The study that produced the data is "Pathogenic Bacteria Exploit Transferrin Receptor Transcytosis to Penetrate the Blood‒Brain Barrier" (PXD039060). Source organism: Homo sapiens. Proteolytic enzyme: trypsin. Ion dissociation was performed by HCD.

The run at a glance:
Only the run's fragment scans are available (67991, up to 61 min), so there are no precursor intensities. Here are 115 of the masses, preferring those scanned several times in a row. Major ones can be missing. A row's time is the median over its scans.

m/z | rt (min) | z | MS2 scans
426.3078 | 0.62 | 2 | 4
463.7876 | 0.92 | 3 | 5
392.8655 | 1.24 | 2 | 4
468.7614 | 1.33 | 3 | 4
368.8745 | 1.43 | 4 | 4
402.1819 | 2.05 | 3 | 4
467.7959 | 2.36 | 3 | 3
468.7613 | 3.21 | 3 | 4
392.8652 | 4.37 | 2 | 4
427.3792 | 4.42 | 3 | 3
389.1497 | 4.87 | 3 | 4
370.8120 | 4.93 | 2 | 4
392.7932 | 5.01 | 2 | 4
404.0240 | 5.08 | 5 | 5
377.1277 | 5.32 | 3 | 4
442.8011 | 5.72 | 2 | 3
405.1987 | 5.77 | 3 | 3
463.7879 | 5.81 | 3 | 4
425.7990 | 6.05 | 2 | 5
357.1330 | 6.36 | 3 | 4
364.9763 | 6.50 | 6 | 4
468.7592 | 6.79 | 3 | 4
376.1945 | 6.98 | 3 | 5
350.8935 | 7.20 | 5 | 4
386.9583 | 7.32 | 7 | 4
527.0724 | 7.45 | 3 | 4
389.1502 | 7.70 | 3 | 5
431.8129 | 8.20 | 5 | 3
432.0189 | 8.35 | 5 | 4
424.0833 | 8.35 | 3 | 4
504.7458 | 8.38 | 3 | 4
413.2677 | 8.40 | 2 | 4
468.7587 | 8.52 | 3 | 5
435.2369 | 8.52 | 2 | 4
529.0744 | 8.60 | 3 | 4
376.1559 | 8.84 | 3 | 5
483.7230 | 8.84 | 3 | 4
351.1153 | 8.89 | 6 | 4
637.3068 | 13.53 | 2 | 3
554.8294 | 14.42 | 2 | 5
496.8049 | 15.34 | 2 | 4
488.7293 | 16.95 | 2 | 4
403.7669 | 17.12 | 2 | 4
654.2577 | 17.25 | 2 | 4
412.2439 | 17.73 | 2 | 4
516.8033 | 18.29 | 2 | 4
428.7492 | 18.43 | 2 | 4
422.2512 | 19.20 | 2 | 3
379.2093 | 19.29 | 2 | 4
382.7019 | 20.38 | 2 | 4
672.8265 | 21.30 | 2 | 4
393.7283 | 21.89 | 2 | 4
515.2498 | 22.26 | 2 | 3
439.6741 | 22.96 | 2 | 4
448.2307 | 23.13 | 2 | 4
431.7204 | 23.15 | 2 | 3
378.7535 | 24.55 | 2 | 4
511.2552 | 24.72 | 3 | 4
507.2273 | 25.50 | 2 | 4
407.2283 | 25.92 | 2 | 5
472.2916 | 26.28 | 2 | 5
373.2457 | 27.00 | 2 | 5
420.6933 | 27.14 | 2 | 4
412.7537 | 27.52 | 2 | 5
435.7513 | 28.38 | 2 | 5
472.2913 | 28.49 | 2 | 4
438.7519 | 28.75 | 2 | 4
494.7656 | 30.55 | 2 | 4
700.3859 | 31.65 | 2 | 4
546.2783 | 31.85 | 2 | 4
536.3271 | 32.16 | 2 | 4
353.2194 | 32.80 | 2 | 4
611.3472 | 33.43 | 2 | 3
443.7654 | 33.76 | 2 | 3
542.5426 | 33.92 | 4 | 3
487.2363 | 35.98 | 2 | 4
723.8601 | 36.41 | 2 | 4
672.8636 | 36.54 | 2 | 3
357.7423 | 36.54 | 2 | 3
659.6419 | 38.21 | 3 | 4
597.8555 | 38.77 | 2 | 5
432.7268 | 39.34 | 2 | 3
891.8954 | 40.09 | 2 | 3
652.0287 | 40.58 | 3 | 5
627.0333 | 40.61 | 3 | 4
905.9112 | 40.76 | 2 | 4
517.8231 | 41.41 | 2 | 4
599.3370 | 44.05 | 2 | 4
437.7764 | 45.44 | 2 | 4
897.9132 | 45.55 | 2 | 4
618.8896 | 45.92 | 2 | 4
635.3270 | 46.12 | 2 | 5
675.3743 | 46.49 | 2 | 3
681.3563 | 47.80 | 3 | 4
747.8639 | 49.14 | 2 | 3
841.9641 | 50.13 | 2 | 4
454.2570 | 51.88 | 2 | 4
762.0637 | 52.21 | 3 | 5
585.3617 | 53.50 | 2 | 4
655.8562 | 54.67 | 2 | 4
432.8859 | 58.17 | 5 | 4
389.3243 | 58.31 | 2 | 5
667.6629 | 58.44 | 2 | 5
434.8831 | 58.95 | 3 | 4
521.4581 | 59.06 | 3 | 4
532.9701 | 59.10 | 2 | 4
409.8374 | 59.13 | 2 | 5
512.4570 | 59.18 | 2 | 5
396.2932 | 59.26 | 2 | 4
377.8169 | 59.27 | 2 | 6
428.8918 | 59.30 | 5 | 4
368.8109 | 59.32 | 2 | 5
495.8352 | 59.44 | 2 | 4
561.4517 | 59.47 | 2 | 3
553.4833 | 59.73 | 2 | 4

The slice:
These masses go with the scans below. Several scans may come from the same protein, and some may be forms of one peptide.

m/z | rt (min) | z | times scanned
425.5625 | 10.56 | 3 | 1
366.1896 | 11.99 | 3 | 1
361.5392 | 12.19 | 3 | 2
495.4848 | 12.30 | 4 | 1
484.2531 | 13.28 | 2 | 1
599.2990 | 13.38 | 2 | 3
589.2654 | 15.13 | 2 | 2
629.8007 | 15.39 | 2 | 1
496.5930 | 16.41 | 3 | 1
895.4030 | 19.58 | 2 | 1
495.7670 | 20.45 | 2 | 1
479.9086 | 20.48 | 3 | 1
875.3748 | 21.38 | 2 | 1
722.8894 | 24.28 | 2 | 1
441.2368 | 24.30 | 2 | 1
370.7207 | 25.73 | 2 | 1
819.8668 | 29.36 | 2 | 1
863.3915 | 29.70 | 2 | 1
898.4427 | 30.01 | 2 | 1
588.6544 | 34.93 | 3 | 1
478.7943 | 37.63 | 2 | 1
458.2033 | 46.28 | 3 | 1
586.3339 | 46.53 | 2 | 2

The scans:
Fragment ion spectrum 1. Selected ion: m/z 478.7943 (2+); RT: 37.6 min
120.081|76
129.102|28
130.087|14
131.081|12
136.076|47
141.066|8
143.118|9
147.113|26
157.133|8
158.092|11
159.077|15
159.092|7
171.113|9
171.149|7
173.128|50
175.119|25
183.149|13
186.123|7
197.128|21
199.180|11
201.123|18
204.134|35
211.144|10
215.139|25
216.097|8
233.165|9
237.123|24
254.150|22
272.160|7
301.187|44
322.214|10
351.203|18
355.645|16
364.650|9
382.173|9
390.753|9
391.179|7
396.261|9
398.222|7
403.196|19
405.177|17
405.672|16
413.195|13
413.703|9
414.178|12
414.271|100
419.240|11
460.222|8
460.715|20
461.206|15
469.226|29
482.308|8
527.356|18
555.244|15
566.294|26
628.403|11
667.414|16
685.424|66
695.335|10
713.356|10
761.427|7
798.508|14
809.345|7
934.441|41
Annotated peaks: y1 at 147.113 | y2 at 204.134 | y4 at 414.271 | y5 at 527.356 | y6 at 628.403 | y7 at 685.424 | y8 at 798.508 | b2 at 159.077 | b3 at 272.160 | y1-H2O at 129.102 | y1-NH3 at 130.087 | y2-H2O at 186.123 | y4-H2O at 396.261 | y7-H2O at 667.414 | y8-H2O++ at 390.753 | b2-H2O at 141.066 | b3-H2O at 254.150 | a2 at 131.081
Best hit: ASLGTLPLGK (confident, 99%)
From: Triple functional domain protein (TRIO, O75962)

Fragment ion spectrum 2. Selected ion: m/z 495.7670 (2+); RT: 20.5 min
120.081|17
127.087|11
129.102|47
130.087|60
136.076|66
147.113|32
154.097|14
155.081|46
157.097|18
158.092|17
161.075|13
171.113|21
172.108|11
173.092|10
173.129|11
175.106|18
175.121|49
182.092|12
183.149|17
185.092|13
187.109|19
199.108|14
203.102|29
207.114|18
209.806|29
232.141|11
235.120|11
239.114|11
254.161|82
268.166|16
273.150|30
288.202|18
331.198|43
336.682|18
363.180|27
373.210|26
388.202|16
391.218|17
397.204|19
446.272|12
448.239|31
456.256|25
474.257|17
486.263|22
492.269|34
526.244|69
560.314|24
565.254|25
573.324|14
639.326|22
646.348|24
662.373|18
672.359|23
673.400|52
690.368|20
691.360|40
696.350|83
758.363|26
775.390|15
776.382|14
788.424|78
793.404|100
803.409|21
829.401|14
Annotated peaks: y1 at 175.121 | y2 at 288.202 | y6 at 673.400 | y7 at 788.424 | b2 at 203.102 | y1-NH3 at 158.092 | b2-H2O at 185.092 | a2 at 175.106
Best hit: TTDGSLQIR (confident, 98%)
From: Fragile X messenger ribonucleoprotein 1 (FMR1, Q06787)

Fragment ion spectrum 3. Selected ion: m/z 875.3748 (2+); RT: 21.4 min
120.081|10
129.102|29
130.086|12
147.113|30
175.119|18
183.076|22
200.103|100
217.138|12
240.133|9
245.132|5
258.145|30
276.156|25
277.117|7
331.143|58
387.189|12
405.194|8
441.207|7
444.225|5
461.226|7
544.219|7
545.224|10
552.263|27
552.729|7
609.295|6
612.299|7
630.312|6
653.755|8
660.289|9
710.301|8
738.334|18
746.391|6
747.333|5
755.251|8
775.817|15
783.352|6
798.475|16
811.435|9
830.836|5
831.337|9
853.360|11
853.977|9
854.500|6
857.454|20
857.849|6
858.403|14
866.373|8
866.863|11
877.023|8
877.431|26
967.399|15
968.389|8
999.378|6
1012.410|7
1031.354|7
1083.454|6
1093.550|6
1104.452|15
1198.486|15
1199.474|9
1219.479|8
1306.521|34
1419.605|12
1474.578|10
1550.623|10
Annotated peaks: y1 at 147.113 | y2 at 276.156 | y3 at 405.194 | y4 at 552.263 | y6 at 738.334 | y7 at 853.360 | y8 at 967.399 | y9 at 1104.452 | y9++ at 552.729 | y10 at 1219.479 | y11 at 1306.521 | y11++ at 653.755 | y12 at 1419.605 | y12++ at 710.301 | y13 at 1550.623 | y13++ at 775.817 | b2 at 200.103 | b3 at 331.143 | b4 at 444.225 | b7 at 783.352 | b9 at 1012.410 | b10 at 1083.454 | b11 at 1198.486 | b13 at 1474.578 | y1-H2O at 129.102 | y1-NH3 at 130.086 | y2-H2O at 258.145 | y3-H2O at 387.189 | y9-NH3++ at 544.219 | y14-H2O++ at 830.836 | y14-NH3++ at 831.337 | b2-NH3 at 183.076 | prec-H2O++ at 866.373 | prec-NH3++ at 866.863 | MI-CO internal at 217.138 | MI internal at 245.132 | FE internal at 277.117 | immonium F at 120.081
Best hit: AQMISDHNDADFEEK (confident, 99%)
From: Ubiquitin-associated protein 2-like (UBAP2L, Q14157)

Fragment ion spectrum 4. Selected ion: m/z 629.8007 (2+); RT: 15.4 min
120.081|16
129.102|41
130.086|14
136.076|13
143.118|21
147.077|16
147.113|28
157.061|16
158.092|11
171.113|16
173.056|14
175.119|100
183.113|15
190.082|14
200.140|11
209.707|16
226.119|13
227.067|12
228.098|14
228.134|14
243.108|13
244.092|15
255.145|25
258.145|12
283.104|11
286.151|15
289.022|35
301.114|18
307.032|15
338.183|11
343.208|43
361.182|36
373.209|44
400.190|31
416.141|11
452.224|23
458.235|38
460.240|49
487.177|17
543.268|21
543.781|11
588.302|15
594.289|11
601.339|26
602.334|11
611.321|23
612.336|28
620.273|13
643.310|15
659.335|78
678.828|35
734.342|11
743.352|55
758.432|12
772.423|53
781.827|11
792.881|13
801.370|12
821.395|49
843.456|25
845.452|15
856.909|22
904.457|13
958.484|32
Annotated peaks: y1 at 147.113 | y3 at 373.209 | y4 at 460.240 | y5 at 588.302 | y6 at 659.335 | y7 at 772.423 | y8 at 843.456 | y9 at 958.484 | b2 at 173.056 | b3 at 301.114 | b4 at 416.141 | b5 at 487.177 | y1-H2O at 129.102 | y1-NH3 at 130.086 | y2-H2O at 258.145 | b3-H2O at 283.104
Best hit: DGQDAIAQSPEK (confident, 99%)
From: SAFB-like transcription modulator (SLTM, Q9NWH9)

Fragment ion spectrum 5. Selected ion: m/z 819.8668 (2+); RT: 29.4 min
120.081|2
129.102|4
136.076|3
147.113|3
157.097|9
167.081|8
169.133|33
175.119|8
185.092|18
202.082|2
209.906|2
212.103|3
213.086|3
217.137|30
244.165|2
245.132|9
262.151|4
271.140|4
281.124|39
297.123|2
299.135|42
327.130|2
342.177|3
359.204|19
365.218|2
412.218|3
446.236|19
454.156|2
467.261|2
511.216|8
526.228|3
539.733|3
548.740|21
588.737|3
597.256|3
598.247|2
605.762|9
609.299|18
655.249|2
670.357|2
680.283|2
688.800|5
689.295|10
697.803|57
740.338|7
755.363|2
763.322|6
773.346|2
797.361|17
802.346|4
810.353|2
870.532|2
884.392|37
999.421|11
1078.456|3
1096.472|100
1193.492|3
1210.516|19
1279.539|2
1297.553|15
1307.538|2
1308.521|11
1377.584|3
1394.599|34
Annotated peaks: y1 at 175.119 | y2 at 262.151 | y3 at 359.204 | y4 at 446.236 | y5 at 609.299 | y6 at 740.338 | y7 at 797.361 | y8 at 884.392 | y9 at 999.421 | y10 at 1096.472 | y10++ at 548.740 | y11 at 1210.516 | y11++ at 605.762 | y12 at 1297.553 | y13 at 1394.599 | y13++ at 697.803 | y14++ at 763.322 | b2 at 245.132 | b11 at 1193.492 | b13 at 1377.584 | y3-NH3 at 342.177 | y10-H2O at 1078.456 | y10-H2O++ at 539.733 | y12-H2O at 1279.539 | y13-H2O++ at 688.800 | y13-NH3++ at 689.295 | b5-NH3 at 526.228 | a2 at 217.137 | PS-CO internal at 157.097 | PS-H2O internal at 167.081 | PS internal at 185.092 | SN internal at 202.082 | NP internal at 212.103 | PD internal at 213.086 | PSN-H2O internal at 281.124 | PSN internal at 299.135 | NPD internal at 327.130 | PSNPD internal at 511.216 | PSNPDS internal at 598.247 | immonium Y at 136.076
Best hit: LMPSNPDSGMYSPSR (confident, 99%)
From: AT-rich interactive domain-containing protein 1A (ARID1A, O14497)

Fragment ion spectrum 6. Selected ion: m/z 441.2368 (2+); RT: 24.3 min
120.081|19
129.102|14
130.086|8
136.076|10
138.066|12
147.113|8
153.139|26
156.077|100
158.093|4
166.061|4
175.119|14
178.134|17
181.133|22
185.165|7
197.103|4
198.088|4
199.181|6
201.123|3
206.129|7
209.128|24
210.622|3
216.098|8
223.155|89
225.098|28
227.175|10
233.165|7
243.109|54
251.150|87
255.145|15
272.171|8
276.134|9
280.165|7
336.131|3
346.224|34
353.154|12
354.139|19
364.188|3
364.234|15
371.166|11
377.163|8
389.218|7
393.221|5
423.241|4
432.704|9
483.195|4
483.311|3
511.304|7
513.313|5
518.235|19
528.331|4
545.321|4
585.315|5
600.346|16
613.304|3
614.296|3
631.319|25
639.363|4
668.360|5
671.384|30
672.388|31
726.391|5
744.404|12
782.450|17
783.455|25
Annotated peaks: y1 at 156.077 | y2 at 243.109 | y3 at 371.166 | y4 at 518.235 | y5 at 631.319 | y6 at 744.404 | b2 at 251.150 | b3 at 364.234 | b4 at 511.304 | b5 at 639.363 | b6 at 726.391 | y1-H2O at 138.066 | y2-H2O at 225.098 | y3-H2O at 353.154 | y3-NH3 at 354.139 | y5-H2O at 613.304 | y5-NH3 at 614.296 | b3-H2O at 346.224 | a2 at 223.155 | a4 at 483.311 | QS-H2O internal at 198.088 | LL-CO internal at 199.181 | QS internal at 216.098 | LL internal at 227.175 | FQ internal at 276.134 | LFQ internal at 389.218 | immonium F at 120.081
Best hit: HLLFQSH (confident, 99%)
From: Septin-10 (SEPTIN10, Q9P0V9)

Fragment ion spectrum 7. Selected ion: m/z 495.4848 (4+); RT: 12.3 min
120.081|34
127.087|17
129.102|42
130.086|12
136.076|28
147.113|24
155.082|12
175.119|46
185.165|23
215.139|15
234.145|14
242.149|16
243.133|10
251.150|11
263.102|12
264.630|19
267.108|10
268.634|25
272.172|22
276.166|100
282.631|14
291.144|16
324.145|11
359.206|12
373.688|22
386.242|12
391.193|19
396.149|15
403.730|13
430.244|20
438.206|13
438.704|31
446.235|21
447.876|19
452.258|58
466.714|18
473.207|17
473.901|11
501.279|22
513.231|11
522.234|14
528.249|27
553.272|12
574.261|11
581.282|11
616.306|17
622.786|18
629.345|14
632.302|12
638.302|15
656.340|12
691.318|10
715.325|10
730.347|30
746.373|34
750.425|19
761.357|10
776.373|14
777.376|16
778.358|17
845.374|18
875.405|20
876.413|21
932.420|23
Annotated peaks: y1 at 175.119 | y2 at 276.166 | y3 at 391.193 | y4 at 528.249 | y4++ at 264.630 | y5 at 691.318 | y6 at 778.358 | y7 at 875.405 | y7++ at 438.206 | y8 at 932.420 | y8++ at 466.714 | y10++ at 574.261 | y11++ at 622.786 | y12+++ at 447.876 | b4 at 581.282 | b4++ at 291.144 | b5 at 638.302 | y9-NH3++ at 522.234 | b4-NH3++ at 282.631 | immonium Y at 136.076 | y7 iso1 at 876.413
Best hit: KEWHGPPSQGPSYHDTR (confident, 99%)
From: SAFB-like transcription modulator (SLTM, Q9NWH9)

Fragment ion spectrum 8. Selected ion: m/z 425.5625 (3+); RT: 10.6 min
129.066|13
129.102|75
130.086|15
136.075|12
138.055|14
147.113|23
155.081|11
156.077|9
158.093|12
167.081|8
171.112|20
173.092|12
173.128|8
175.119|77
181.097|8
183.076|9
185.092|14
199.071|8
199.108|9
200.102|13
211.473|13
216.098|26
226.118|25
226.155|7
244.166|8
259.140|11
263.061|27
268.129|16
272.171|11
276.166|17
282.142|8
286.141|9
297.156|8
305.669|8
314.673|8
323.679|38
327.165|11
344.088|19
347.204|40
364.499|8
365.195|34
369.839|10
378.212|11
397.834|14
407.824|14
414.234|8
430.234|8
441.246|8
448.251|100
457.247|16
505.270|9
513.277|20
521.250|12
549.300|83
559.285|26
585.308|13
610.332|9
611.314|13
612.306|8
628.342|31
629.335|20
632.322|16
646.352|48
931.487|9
Annotated peaks: y1 at 175.119 | y2 at 276.166 | y3 at 347.204 | y4 at 448.251 | y5 at 549.300 | y6 at 646.352 | y6++ at 323.679 | y9 at 931.487 | b2 at 216.098 | b4 at 441.246 | y1-NH3 at 158.093 | y2-NH3 at 259.140 | y6-H2O at 628.342 | y6-H2O++ at 314.673 | y7-H2O++ at 365.195 | b2-NH3 at 199.071 | b3-NH3 at 327.165 | b6-H2O at 611.314 | TA-H2O internal at 155.081 | PS-H2O internal at 167.081 | TP-CO internal at 171.112 | TA internal at 173.092 | TP-H2O internal at 181.097 | PS internal at 185.092 | TP internal at 199.108 | KP internal at 226.155 | PST-H2O internal at 268.129 | PST internal at 286.141 | KPST internal at 414.234
Best hit: TNKPSTPTTATR (confident, 99%)
From: Spastin (SPAST, Q9UBP0)

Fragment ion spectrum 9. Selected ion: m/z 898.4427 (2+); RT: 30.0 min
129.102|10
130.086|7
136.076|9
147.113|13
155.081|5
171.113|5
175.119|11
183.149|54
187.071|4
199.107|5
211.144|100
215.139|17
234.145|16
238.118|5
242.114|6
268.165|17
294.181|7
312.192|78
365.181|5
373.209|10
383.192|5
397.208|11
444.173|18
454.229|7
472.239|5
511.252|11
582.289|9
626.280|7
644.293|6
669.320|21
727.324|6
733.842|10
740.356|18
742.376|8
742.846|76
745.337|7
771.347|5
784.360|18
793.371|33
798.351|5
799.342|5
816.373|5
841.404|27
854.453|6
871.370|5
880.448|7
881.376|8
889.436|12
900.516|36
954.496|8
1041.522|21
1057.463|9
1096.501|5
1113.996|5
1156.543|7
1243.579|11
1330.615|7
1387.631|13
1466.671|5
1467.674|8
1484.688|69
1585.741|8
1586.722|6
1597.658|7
Annotated peaks: y1 at 147.113 | y2 at 234.145 | y3 at 397.208 | y4 at 511.252 | y5 at 582.289 | y6 at 669.320 | y7 at 740.356 | y8 at 841.404 | y9 at 954.496 | y10 at 1041.522 | y11 at 1156.543 | y12 at 1243.579 | y13 at 1330.615 | y14 at 1387.631 | y15 at 1484.688 | y15++ at 742.846 | y16 at 1585.741 | y16++ at 793.371 | b2 at 211.144 | b3 at 312.192 | y1-H2O at 129.102 | y1-NH3 at 130.086 | y15-H2O at 1466.671 | y15-H2O++ at 733.842 | y16-H2O++ at 784.360 | b3-H2O at 294.181 | a2 at 183.149 | prec-H2O++ at 889.436 | PG internal at 155.081 | TP-CO internal at 171.113 | TP internal at 199.107 | LT internal at 215.139 | PGS internal at 242.114 | SLTA internal at 373.209 | PGSSD internal at 444.173 | immonium Y at 136.076 | y15-H2O iso1 at 1467.674
Best hit: PLTPGSSDSLTASANYSK (confident, 99%)
From: Triple functional domain protein (TRIO, O75962)

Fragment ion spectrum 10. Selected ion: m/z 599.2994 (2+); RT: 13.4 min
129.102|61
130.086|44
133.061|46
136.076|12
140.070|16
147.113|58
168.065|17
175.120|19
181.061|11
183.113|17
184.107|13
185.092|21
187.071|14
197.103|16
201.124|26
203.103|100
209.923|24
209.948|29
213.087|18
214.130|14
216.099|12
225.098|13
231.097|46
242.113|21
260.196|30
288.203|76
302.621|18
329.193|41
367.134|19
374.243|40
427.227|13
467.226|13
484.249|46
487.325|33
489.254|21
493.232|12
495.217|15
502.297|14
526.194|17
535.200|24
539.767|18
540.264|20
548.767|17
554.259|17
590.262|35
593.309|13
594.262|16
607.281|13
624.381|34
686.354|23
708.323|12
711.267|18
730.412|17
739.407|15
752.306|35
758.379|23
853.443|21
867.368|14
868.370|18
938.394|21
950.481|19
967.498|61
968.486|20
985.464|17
Annotated peaks: y1 at 147.113 | y2 at 260.196 | y3 at 374.243 | y4 at 487.325 | y5 at 624.381 | y6 at 739.407 | y7 at 853.443 | y7++ at 427.227 | y8 at 967.498 | y8++ at 484.249 | y9++ at 548.767 | b2 at 231.097 | b6 at 711.267 | b8 at 938.394 | y1-H2O at 129.102 | y1-NH3 at 130.086 | y9-H2O++ at 539.767 | y9-NH3++ at 540.264 | b2-H2O at 213.087 | a2 at 203.103 | NDH internal at 367.134
Best hit: TENNDHINLK (confident, 99%)
From: Small ubiquitin-related modifier 2 (SUMO2, P61956)

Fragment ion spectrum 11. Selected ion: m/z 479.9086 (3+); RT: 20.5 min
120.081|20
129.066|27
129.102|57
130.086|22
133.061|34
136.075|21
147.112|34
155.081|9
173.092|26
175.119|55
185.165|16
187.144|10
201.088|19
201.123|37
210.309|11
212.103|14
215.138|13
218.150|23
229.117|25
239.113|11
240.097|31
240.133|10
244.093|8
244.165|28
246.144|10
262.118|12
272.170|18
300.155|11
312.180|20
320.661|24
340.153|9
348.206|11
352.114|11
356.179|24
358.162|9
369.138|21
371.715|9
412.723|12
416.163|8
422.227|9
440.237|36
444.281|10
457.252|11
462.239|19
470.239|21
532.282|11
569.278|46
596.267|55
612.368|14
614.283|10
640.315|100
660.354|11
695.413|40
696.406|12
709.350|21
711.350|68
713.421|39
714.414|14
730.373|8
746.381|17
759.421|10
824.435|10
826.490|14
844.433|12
Annotated peaks: y1 at 175.119 | y2 at 312.180 | y3 at 440.237 | y4 at 569.278 | y5 at 640.315 | y5++ at 320.661 | y6 at 711.350 | y6++ at 356.179 | y7 at 824.435 | y7++ at 412.723 | y8++ at 470.239 | b5 at 614.283 | y3-H2O at 422.227 | b2-H2O at 239.113 | b2-NH3 at 240.097 | b3-NH3 at 369.138 | b5-H2O at 596.267 | b6-H2O at 709.350 | AE-CO internal at 173.092 | AE internal at 201.088 | LD-CO internal at 201.123 | LD internal at 229.117 | DLA internal at 300.155 | ELD-H2O internal at 340.153 | ELD internal at 358.162
Best hit: QQELDLAAEQHR (confident, 99%)
From: Triple functional domain protein (TRIO, O75962)

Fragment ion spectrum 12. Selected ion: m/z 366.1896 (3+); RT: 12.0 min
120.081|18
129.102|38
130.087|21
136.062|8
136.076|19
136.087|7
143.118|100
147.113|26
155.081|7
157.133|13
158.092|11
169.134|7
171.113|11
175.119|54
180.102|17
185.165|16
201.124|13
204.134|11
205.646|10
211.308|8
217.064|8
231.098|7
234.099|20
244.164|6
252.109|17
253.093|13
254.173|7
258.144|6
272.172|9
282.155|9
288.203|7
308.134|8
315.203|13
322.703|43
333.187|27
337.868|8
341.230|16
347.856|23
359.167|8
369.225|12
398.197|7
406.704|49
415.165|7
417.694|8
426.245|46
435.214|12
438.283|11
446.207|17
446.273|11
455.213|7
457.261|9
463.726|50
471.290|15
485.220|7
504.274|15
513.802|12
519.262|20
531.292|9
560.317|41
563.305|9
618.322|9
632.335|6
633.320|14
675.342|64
Annotated peaks: y1 at 175.119 | y3 at 333.187 | y4 at 446.273 | y5 at 560.317 | y6 at 675.342 | y7++ at 406.704 | y8++ at 435.214 | y9++ at 463.726 | b2 at 171.113 | y1-NH3 at 158.092 | y9-NH3++ at 455.213 | b9-NH3++ at 417.694 | a2 at 143.118 | GGH internal at 252.109
Best hit: GIGGHDNISAR (confident, 99%)
From: Regulator of MON1-CCZ1 complex (RMC1, Q96DM3)

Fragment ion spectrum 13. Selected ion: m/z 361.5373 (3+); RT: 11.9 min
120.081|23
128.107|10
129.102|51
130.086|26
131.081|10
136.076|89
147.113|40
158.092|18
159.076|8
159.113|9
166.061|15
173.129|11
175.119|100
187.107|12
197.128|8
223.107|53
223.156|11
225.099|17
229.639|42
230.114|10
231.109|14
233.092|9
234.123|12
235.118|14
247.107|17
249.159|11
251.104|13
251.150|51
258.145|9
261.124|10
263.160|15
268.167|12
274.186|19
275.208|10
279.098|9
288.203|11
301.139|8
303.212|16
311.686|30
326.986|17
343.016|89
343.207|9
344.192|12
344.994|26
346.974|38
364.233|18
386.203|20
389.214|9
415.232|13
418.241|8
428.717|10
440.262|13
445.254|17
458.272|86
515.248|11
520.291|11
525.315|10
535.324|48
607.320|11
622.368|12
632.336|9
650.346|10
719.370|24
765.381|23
Annotated peaks: y1 at 175.119 | y2 at 274.186 | y4 at 458.272 | y4++ at 229.639 | y6 at 632.336 | y7 at 719.370 | y8++ at 428.717 | b3 at 364.233 | y1-NH3 at 158.092 | y3-H2O at 343.207 | y3-NH3 at 344.192 | y4-H2O at 440.262 | b5-H2O at 520.291 | b6-H2O at 607.320
Best hit: ILHSSSPSVR (confident, 99%)
From: Triple functional domain protein (TRIO, O75962)

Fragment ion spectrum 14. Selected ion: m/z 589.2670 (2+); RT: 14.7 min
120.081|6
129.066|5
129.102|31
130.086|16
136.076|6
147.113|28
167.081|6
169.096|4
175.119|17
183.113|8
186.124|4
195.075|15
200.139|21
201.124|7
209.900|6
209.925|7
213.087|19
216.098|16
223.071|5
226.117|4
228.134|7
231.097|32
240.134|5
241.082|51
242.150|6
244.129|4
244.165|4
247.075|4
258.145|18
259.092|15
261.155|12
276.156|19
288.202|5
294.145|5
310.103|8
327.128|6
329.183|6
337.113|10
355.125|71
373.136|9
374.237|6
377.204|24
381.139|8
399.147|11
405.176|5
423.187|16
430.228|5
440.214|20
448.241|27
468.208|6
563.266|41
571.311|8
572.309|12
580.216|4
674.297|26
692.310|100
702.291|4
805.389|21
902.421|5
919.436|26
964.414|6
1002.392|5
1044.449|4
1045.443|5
Annotated peaks: y1 at 147.113 | y2 at 276.156 | y3 at 377.204 | y4 at 448.241 | y5 at 563.266 | y6 at 692.310 | y7 at 805.389 | y8 at 919.436 | b2 at 259.092 | b3 at 373.136 | y1-H2O at 129.102 | y1-NH3 at 130.086 | y2-H2O at 258.145 | y4-H2O at 430.228 | y6-H2O at 674.297 | b2-H2O at 241.082 | b3-H2O at 355.125 | b4-H2O at 468.208 | a2 at 231.097 | NI-CO internal at 200.139 | NI internal at 228.134
Best hit: EENIEDATEK (confident, 99%)
From: High mobility group nucleosome-binding domain-containing protein 5 (HMGN5, P82970)

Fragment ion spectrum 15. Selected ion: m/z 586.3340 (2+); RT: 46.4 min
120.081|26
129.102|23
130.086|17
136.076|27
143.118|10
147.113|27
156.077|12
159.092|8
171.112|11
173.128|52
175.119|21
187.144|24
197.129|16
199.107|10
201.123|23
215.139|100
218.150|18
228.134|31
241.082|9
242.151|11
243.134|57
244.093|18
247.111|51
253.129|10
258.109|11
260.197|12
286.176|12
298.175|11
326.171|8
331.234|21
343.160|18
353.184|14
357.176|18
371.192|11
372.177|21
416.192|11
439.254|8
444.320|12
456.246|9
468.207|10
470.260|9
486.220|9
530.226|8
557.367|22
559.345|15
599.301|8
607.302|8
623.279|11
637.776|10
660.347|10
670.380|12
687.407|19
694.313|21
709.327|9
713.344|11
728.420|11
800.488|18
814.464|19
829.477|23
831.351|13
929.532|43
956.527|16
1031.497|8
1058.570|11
Annotated peaks: y1 at 147.113 | y2 at 218.150 | y3 at 331.234 | y4 at 444.320 | y5 at 559.345 | y6 at 687.407 | y7 at 800.488 | y8 at 929.532 | y9 at 1058.570 | b2 at 243.134 | b3 at 372.177 | y1-H2O at 129.102 | y1-NH3 at 130.086 | y2-NH3 at 201.123 | y6-NH3 at 670.380 | a2 at 215.139 | ELQ-H2O internal at 353.184 | LQD internal at 357.176 | ELQ internal at 371.192 | LQDI internal at 470.260 | ELQD internal at 486.220
Best hit: LEELQDILAK (confident, 99%)
From: Triple functional domain protein (TRIO, O75962)

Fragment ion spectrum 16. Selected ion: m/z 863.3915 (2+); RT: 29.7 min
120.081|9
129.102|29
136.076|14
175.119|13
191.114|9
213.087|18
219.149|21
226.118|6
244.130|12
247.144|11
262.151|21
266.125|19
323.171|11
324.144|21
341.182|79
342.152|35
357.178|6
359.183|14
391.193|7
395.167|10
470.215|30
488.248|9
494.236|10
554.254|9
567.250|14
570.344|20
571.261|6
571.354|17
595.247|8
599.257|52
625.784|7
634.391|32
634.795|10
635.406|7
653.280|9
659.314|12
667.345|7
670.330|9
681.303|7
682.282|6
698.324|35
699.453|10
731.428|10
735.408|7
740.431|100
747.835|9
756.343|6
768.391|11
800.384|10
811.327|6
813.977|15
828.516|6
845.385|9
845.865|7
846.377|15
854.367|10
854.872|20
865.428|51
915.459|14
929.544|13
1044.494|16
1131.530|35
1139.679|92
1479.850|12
Annotated peaks: y1 at 175.119 | y2 at 262.151 | y3 at 391.193 | y4 at 554.254 | y5 at 667.345 | y6 at 768.391 | y7 at 915.459 | y8 at 1044.494 | y9 at 1131.530 | y10++ at 634.795 | y12++ at 756.343 | b5 at 595.247 | b6 at 682.282 | b7 at 811.327 | y12-NH3++ at 747.835 | a5 at 567.250 | prec-NH3++ at 854.872 | immonium F at 120.081 | immonium Y at 136.076
Best hit: VDENHSEFTLYESR (confident, 99%)
From: AT-rich interactive domain-containing protein 1A (ARID1A, O14497)

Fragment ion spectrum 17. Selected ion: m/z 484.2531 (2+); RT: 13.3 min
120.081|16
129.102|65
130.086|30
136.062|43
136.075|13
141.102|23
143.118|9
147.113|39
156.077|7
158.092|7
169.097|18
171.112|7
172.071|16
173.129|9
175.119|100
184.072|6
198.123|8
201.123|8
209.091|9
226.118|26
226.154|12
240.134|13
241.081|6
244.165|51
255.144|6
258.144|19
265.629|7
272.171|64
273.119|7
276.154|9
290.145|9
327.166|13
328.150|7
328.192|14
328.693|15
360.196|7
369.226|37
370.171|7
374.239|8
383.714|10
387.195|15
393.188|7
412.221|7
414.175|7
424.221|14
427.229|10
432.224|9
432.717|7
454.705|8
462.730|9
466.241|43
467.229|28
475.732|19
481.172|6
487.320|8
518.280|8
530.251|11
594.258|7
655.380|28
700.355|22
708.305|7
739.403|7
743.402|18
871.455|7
Against scan 10, the neutral mass is about 230.09 Da lighter. The peaks in common include scan 10's y1, y3, y4, y6 and y7++. Shifted by that mass: that scan's b6 to 481.172 (b4 here), b8 to 708.305 (b6 here).
Annotated peaks: y1 at 147.113 | y3 at 374.239 | y4 at 487.320 | y4++ at 244.165 | y6 at 739.403 | y7++ at 427.229 | b4 at 481.172 | b5 at 594.258 | b6 at 708.305 | y1-H2O at 129.102 | y1-NH3 at 130.086 | prec-NH3++ at 475.732
Best hit: NNDHINLK (confident, 98%)
From: Small ubiquitin-related modifier 2 (SUMO2, P61956)

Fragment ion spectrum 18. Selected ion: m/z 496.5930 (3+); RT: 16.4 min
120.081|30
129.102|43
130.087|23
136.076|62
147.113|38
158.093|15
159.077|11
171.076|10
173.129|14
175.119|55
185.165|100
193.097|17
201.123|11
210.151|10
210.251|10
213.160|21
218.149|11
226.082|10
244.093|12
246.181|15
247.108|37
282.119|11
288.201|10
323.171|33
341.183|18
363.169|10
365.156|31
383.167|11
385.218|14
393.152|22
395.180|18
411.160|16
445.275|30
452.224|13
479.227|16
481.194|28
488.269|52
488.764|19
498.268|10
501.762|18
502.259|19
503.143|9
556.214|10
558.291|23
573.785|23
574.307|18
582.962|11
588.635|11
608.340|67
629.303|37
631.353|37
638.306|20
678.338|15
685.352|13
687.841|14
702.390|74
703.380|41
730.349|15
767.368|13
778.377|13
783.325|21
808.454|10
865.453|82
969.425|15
Annotated peaks: y1 at 175.119 | y2 at 288.201 | y5 at 631.353 | y6 at 702.390 | y7 at 865.453 | y8++ at 501.762 | y10++ at 573.785 | y11++ at 638.306 | y12++ at 687.841 | b2 at 213.160 | y1-NH3 at 158.093 | y11-H2O++ at 629.303 | a2 at 185.165 | SGH internal at 282.119 | ESGH internal at 411.160 | immonium Y at 136.076 | y8++ iso1 at 502.259
Best hit: LVESGHYASQQIR (confident, 99%)
From: Triple functional domain protein (TRIO, O75962)

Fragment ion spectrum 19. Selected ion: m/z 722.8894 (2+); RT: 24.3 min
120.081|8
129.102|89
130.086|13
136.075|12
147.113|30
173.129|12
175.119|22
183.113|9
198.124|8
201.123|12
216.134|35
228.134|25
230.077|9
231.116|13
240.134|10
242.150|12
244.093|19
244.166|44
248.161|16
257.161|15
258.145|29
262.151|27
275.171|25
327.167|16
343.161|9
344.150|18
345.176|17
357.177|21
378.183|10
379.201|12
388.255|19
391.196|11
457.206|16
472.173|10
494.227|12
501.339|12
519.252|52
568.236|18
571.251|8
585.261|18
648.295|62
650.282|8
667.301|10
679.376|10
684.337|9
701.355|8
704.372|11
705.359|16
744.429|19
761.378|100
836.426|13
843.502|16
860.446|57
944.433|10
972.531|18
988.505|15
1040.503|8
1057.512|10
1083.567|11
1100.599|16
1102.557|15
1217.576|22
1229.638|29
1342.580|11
Annotated peaks: y1 at 147.113 | y2 at 275.171 | y3 at 388.255 | y4 at 501.339 | y6 at 744.429 | y7 at 843.502 | y8 at 972.531 | y9 at 1100.599 | y10 at 1229.638 | y11++ at 679.376 | b2 at 216.134 | b3 at 345.176 | b6 at 701.355 | b8 at 944.433 | b9 at 1057.512 | y1-H2O at 129.102 | y1-NH3 at 130.086 | y2-H2O at 257.161 | y2-NH3 at 258.145 | y9-NH3 at 1083.567 | b2-H2O at 198.124 | b3-H2O at 327.167 | b5-NH3 at 585.261 | b9-NH3 at 1040.503 | EVN internal at 343.161 | QEV internal at 357.177
Best hit: SKEQEVNELLQK (confident, 99%)
From: Ankycorbin (RAI14, Q9P0K7)

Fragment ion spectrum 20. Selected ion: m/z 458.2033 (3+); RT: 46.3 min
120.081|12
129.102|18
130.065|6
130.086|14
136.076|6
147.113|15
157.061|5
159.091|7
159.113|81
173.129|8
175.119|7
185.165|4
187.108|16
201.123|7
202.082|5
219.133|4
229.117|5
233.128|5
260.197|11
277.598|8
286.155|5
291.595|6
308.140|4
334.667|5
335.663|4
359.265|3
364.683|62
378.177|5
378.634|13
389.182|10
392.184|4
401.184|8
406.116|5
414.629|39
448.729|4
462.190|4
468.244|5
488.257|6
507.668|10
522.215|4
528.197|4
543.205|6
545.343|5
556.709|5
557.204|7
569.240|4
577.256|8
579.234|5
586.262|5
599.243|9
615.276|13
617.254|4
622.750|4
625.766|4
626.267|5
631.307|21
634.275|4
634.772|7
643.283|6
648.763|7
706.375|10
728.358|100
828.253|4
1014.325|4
Annotated peaks: y1 at 147.113 | y2 at 260.197 | y3 at 359.265 | y4 at 545.343 | y9++ at 586.262 | y10++ at 643.283 | b2 at 202.082 | b7 at 828.253 | b8 at 1014.325 | y1-H2O at 129.102 | y1-NH3 at 130.086 | y9-H2O++ at 577.256 | y10-H2O++ at 634.275 | y10-NH3++ at 634.772 | immonium W at 159.091
Best hit: SNNVEMDWVLK, carrying a calcium ion in place of two protons (+37.947 Da) at an undetermined site (tentative, 40%) or something else (tentative, 60%)
From: Heterogeneous nuclear ribonucleoprotein H (HNRNPH1, P31943), if the peptide is right

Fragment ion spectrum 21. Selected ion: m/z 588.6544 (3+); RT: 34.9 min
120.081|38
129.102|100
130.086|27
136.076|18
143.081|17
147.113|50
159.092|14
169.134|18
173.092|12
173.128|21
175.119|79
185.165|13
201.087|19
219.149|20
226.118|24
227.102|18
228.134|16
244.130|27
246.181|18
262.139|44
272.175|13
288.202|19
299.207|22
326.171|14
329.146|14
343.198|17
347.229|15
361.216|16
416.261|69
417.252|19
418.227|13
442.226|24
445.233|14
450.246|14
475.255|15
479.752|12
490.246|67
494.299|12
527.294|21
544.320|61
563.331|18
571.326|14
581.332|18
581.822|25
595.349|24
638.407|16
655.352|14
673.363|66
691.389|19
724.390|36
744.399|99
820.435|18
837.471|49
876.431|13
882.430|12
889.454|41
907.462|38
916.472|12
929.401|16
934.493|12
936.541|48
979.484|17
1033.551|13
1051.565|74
Annotated peaks: y1 at 147.113 | y3 at 347.229 | y8 at 907.462 | b7 at 744.399 | y1-H2O at 129.102 | y1-NH3 at 130.086 | y8-H2O at 889.454 | y8-H2O++ at 445.233 | b6-H2O at 595.349 | immonium W at 159.092
Best hit: KVSIANMLAWSSESIK (fairly confident, 90%)
From: Rho GTPase-activating protein 39 (ARHGAP39, Q9C0H5)

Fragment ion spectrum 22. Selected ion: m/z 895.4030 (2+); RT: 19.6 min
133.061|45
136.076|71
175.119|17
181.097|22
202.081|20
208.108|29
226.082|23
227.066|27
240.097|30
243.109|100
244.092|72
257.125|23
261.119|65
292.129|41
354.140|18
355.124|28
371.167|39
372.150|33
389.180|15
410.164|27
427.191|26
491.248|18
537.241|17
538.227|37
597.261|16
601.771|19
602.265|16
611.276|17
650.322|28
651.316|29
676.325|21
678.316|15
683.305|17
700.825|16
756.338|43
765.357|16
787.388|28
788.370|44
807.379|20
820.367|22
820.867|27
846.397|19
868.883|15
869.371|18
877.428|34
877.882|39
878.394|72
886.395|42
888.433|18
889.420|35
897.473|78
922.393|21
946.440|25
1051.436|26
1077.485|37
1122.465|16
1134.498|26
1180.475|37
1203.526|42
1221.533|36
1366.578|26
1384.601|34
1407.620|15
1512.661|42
Annotated peaks: y1 at 133.061 | y2 at 261.119 | y3 at 389.180 | y10 at 1122.465 | b5 at 427.191 | y2-H2O at 243.109 | y2-NH3 at 244.092 | y3-H2O at 371.167 | y3-NH3 at 372.150 | b2-H2O at 208.108 | b5-NH3 at 410.164 | b6-H2O at 537.241 | b6-NH3 at 538.227 | b7-H2O at 650.322 | b7-NH3 at 651.316 | b8-H2O at 787.388 | b8-NH3 at 788.370 | b9-H2O at 888.433 | b9-NH3 at 889.420 | b10-NH3 at 946.440 | b11-NH3 at 1077.485 | b12-NH3 at 1134.498 | b13-NH3 at 1221.533 | b13-NH3++ at 611.276 | b14-NH3 at 1384.601 | b15-NH3 at 1512.661 | b15-H2O++ at 756.338 | b16-H2O++ at 820.367 | b16-NH3++ at 820.867 | prec-H2O++ at 886.395 | SGG internal at 202.081 | QQ internal at 257.125 | YQ internal at 292.129 | immonium Y at 136.076
Best hit: QPSGGQIHTGMGSYQQN (fairly confident, 90%)
From: AT-rich interactive domain-containing protein 1A (ARID1A, O14497)

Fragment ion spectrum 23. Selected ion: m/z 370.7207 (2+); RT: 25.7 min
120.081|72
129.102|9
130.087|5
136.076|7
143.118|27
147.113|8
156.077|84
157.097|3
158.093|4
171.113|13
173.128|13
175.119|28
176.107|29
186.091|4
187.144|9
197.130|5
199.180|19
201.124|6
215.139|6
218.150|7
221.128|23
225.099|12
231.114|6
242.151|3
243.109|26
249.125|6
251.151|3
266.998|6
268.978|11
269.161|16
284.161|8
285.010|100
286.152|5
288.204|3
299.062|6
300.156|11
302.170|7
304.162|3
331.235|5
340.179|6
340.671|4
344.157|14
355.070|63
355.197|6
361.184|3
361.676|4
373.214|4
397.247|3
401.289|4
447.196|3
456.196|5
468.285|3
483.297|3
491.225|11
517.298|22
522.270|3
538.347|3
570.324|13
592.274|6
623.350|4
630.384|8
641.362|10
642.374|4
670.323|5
Annotated peaks: y1 at 156.077 | y2 at 269.161 | y4 at 483.297 | y4++ at 242.151 | y5 at 570.324 | y6 at 641.362 | b2 at 171.113 | y2-H2O at 251.151 | y6-H2O at 623.350 | a2 at 143.118 | SLT-H2O internal at 284.161 | SLT internal at 302.170
Best hit: VASLTLH (confident, 98%)
From: Ankycorbin (RAI14, Q9P0K7)

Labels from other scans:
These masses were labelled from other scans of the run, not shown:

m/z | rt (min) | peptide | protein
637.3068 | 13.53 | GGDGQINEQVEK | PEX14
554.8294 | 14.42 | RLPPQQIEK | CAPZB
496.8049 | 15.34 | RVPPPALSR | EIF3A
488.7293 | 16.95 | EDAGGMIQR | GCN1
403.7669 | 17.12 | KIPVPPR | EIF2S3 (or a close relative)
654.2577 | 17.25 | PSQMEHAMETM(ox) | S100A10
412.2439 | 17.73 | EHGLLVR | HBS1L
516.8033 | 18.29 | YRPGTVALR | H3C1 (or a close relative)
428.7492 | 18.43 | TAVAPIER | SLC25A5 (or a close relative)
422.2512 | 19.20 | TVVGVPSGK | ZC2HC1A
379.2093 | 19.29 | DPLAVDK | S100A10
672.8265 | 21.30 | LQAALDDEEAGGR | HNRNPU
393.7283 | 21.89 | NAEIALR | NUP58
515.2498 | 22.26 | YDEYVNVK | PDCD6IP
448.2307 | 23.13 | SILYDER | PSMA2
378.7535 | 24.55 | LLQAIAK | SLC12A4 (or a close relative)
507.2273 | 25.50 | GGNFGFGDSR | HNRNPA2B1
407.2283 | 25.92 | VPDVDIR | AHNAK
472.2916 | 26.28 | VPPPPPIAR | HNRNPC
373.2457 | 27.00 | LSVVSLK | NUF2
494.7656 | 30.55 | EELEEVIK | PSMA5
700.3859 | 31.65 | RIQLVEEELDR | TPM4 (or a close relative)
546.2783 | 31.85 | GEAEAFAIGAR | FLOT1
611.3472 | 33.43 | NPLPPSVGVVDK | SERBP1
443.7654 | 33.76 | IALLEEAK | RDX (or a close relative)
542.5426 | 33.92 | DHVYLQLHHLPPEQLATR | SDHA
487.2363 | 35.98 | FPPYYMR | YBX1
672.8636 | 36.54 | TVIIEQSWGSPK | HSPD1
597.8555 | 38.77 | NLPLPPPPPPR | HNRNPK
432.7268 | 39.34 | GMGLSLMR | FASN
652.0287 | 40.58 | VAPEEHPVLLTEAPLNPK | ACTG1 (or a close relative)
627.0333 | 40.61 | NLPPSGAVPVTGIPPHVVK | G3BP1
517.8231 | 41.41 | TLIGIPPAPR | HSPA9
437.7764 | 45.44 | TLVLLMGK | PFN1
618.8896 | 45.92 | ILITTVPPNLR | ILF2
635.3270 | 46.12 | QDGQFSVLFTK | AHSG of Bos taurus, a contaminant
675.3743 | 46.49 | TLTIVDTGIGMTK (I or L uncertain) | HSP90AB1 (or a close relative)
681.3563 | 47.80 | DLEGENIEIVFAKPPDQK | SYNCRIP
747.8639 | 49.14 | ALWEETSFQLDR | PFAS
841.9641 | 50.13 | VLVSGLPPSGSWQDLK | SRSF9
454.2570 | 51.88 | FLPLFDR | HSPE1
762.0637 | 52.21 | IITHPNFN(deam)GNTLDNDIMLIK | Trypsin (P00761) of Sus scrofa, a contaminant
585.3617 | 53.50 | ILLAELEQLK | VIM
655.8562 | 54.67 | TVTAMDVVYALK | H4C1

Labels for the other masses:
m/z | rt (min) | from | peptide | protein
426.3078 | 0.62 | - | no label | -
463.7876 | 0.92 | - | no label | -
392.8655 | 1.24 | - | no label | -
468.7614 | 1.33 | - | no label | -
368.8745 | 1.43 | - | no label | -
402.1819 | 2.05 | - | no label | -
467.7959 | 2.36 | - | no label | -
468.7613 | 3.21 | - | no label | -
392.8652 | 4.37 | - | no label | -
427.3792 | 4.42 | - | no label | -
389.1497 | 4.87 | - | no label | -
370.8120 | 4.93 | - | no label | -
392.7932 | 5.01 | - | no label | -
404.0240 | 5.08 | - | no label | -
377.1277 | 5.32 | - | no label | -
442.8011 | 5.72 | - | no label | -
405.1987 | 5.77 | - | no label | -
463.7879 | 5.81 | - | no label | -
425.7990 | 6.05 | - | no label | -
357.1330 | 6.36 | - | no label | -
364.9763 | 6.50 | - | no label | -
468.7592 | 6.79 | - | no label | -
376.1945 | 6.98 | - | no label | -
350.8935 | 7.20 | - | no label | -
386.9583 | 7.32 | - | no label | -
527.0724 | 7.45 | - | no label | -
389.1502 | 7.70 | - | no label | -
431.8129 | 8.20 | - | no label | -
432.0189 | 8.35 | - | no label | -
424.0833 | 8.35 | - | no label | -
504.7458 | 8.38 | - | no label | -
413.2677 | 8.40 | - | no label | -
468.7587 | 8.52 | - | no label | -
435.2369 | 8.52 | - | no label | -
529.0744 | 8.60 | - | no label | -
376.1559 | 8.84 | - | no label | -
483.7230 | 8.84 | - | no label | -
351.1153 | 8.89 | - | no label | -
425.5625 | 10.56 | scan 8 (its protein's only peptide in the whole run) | TNKPSTPTTATR | SPAST (rests on one peptide)
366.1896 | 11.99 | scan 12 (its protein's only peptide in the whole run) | GIGGHDNISAR | RMC1 (rests on one peptide)
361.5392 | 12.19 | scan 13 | ILHSSSPSVR | TRIO
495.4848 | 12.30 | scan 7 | KEWHGPPSQGPSYHDTR | SLTM
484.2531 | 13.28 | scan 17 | NNDHINLK | SUMO2
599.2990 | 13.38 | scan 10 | TENNDHINLK | SUMO2
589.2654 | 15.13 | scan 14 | EENIEDATEK | HMGN5
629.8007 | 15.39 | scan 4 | DGQDAIAQSPEK | SLTM
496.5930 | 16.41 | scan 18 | LVESGHYASQQIR | TRIO
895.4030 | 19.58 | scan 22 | QPSGGQIHTGMGSYQQN | ARID1A
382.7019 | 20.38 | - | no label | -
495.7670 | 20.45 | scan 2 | TTDGSLQIR | FMR1
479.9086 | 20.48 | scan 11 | QQELDLAAEQHR | TRIO
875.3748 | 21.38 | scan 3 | AQMISDHNDADFEEK | UBAP2L
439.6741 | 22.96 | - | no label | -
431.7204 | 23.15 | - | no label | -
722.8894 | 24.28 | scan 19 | SKEQEVNELLQK | RAI14
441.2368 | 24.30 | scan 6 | HLLFQSH | SEPTIN10
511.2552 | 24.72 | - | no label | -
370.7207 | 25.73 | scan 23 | VASLTLH | RAI14
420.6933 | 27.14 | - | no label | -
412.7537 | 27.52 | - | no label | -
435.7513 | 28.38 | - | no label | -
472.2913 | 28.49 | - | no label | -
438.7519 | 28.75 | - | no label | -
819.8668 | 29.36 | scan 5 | LMPSNPDSGMYSPSR | ARID1A
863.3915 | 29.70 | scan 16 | VDENHSEFTLYESR | ARID1A
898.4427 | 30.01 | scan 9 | PLTPGSSDSLTASANYSK | TRIO
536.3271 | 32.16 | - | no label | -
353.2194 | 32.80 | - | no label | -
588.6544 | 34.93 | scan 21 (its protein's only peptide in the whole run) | KVSIANMLAWSSESIK | ARHGAP39 (rests on one peptide)
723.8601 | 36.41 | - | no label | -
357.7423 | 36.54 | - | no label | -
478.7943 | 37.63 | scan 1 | ASLGTLPLGK | TRIO
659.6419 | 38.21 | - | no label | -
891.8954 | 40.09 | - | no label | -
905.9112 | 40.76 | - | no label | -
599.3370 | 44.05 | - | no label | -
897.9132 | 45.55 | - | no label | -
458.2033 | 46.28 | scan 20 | SNNVEMDWVLK with a calcium ion in place of two protons (+37.947 Da); the site is not settled (only a guess) | HNRNPH1, if the peptide is right
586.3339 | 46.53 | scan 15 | LEELQDILAK | TRIO
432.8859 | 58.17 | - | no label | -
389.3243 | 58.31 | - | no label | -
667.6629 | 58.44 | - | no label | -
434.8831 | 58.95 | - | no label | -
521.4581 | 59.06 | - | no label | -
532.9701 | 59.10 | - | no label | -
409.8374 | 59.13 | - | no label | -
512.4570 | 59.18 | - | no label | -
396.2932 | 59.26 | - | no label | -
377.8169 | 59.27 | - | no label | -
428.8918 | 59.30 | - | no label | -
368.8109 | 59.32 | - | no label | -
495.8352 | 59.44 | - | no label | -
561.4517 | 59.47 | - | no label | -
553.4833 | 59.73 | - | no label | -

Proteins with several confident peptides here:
- Scans 1, 9, 11, 13, 15 and 18: 6 peptides of Triple functional domain protein (TRIO, O75962). These scans cover residues 234-243, 408-420, 515-532, 889-900, 2250-2259 and 2439-2448 of its 3097 residues.
- Scans 4 and 7: 2 peptides of SAFB-like transcription modulator (SLTM, Q9NWH9). These scans cover residues 281-292 and 966-982 of its 1034 residues.
- Scans 5, 16 and 22: 3 peptides of AT-rich interactive domain-containing protein 1A (ARID1A, O14497). These scans cover residues 775-791, 1309-1323 and 2244-2257 of its 2285 residues.
- Scans 10 and 17: 2 peptides of Small ubiquitin-related modifier 2 (SUMO2, P61956). These scans cover residues 12-21 of its 95 residues.
- Scans 19 and 23: 2 peptides of Ankycorbin (RAI14, Q9P0K7). These scans cover residues 356-362 and 844-855 of its 980 residues.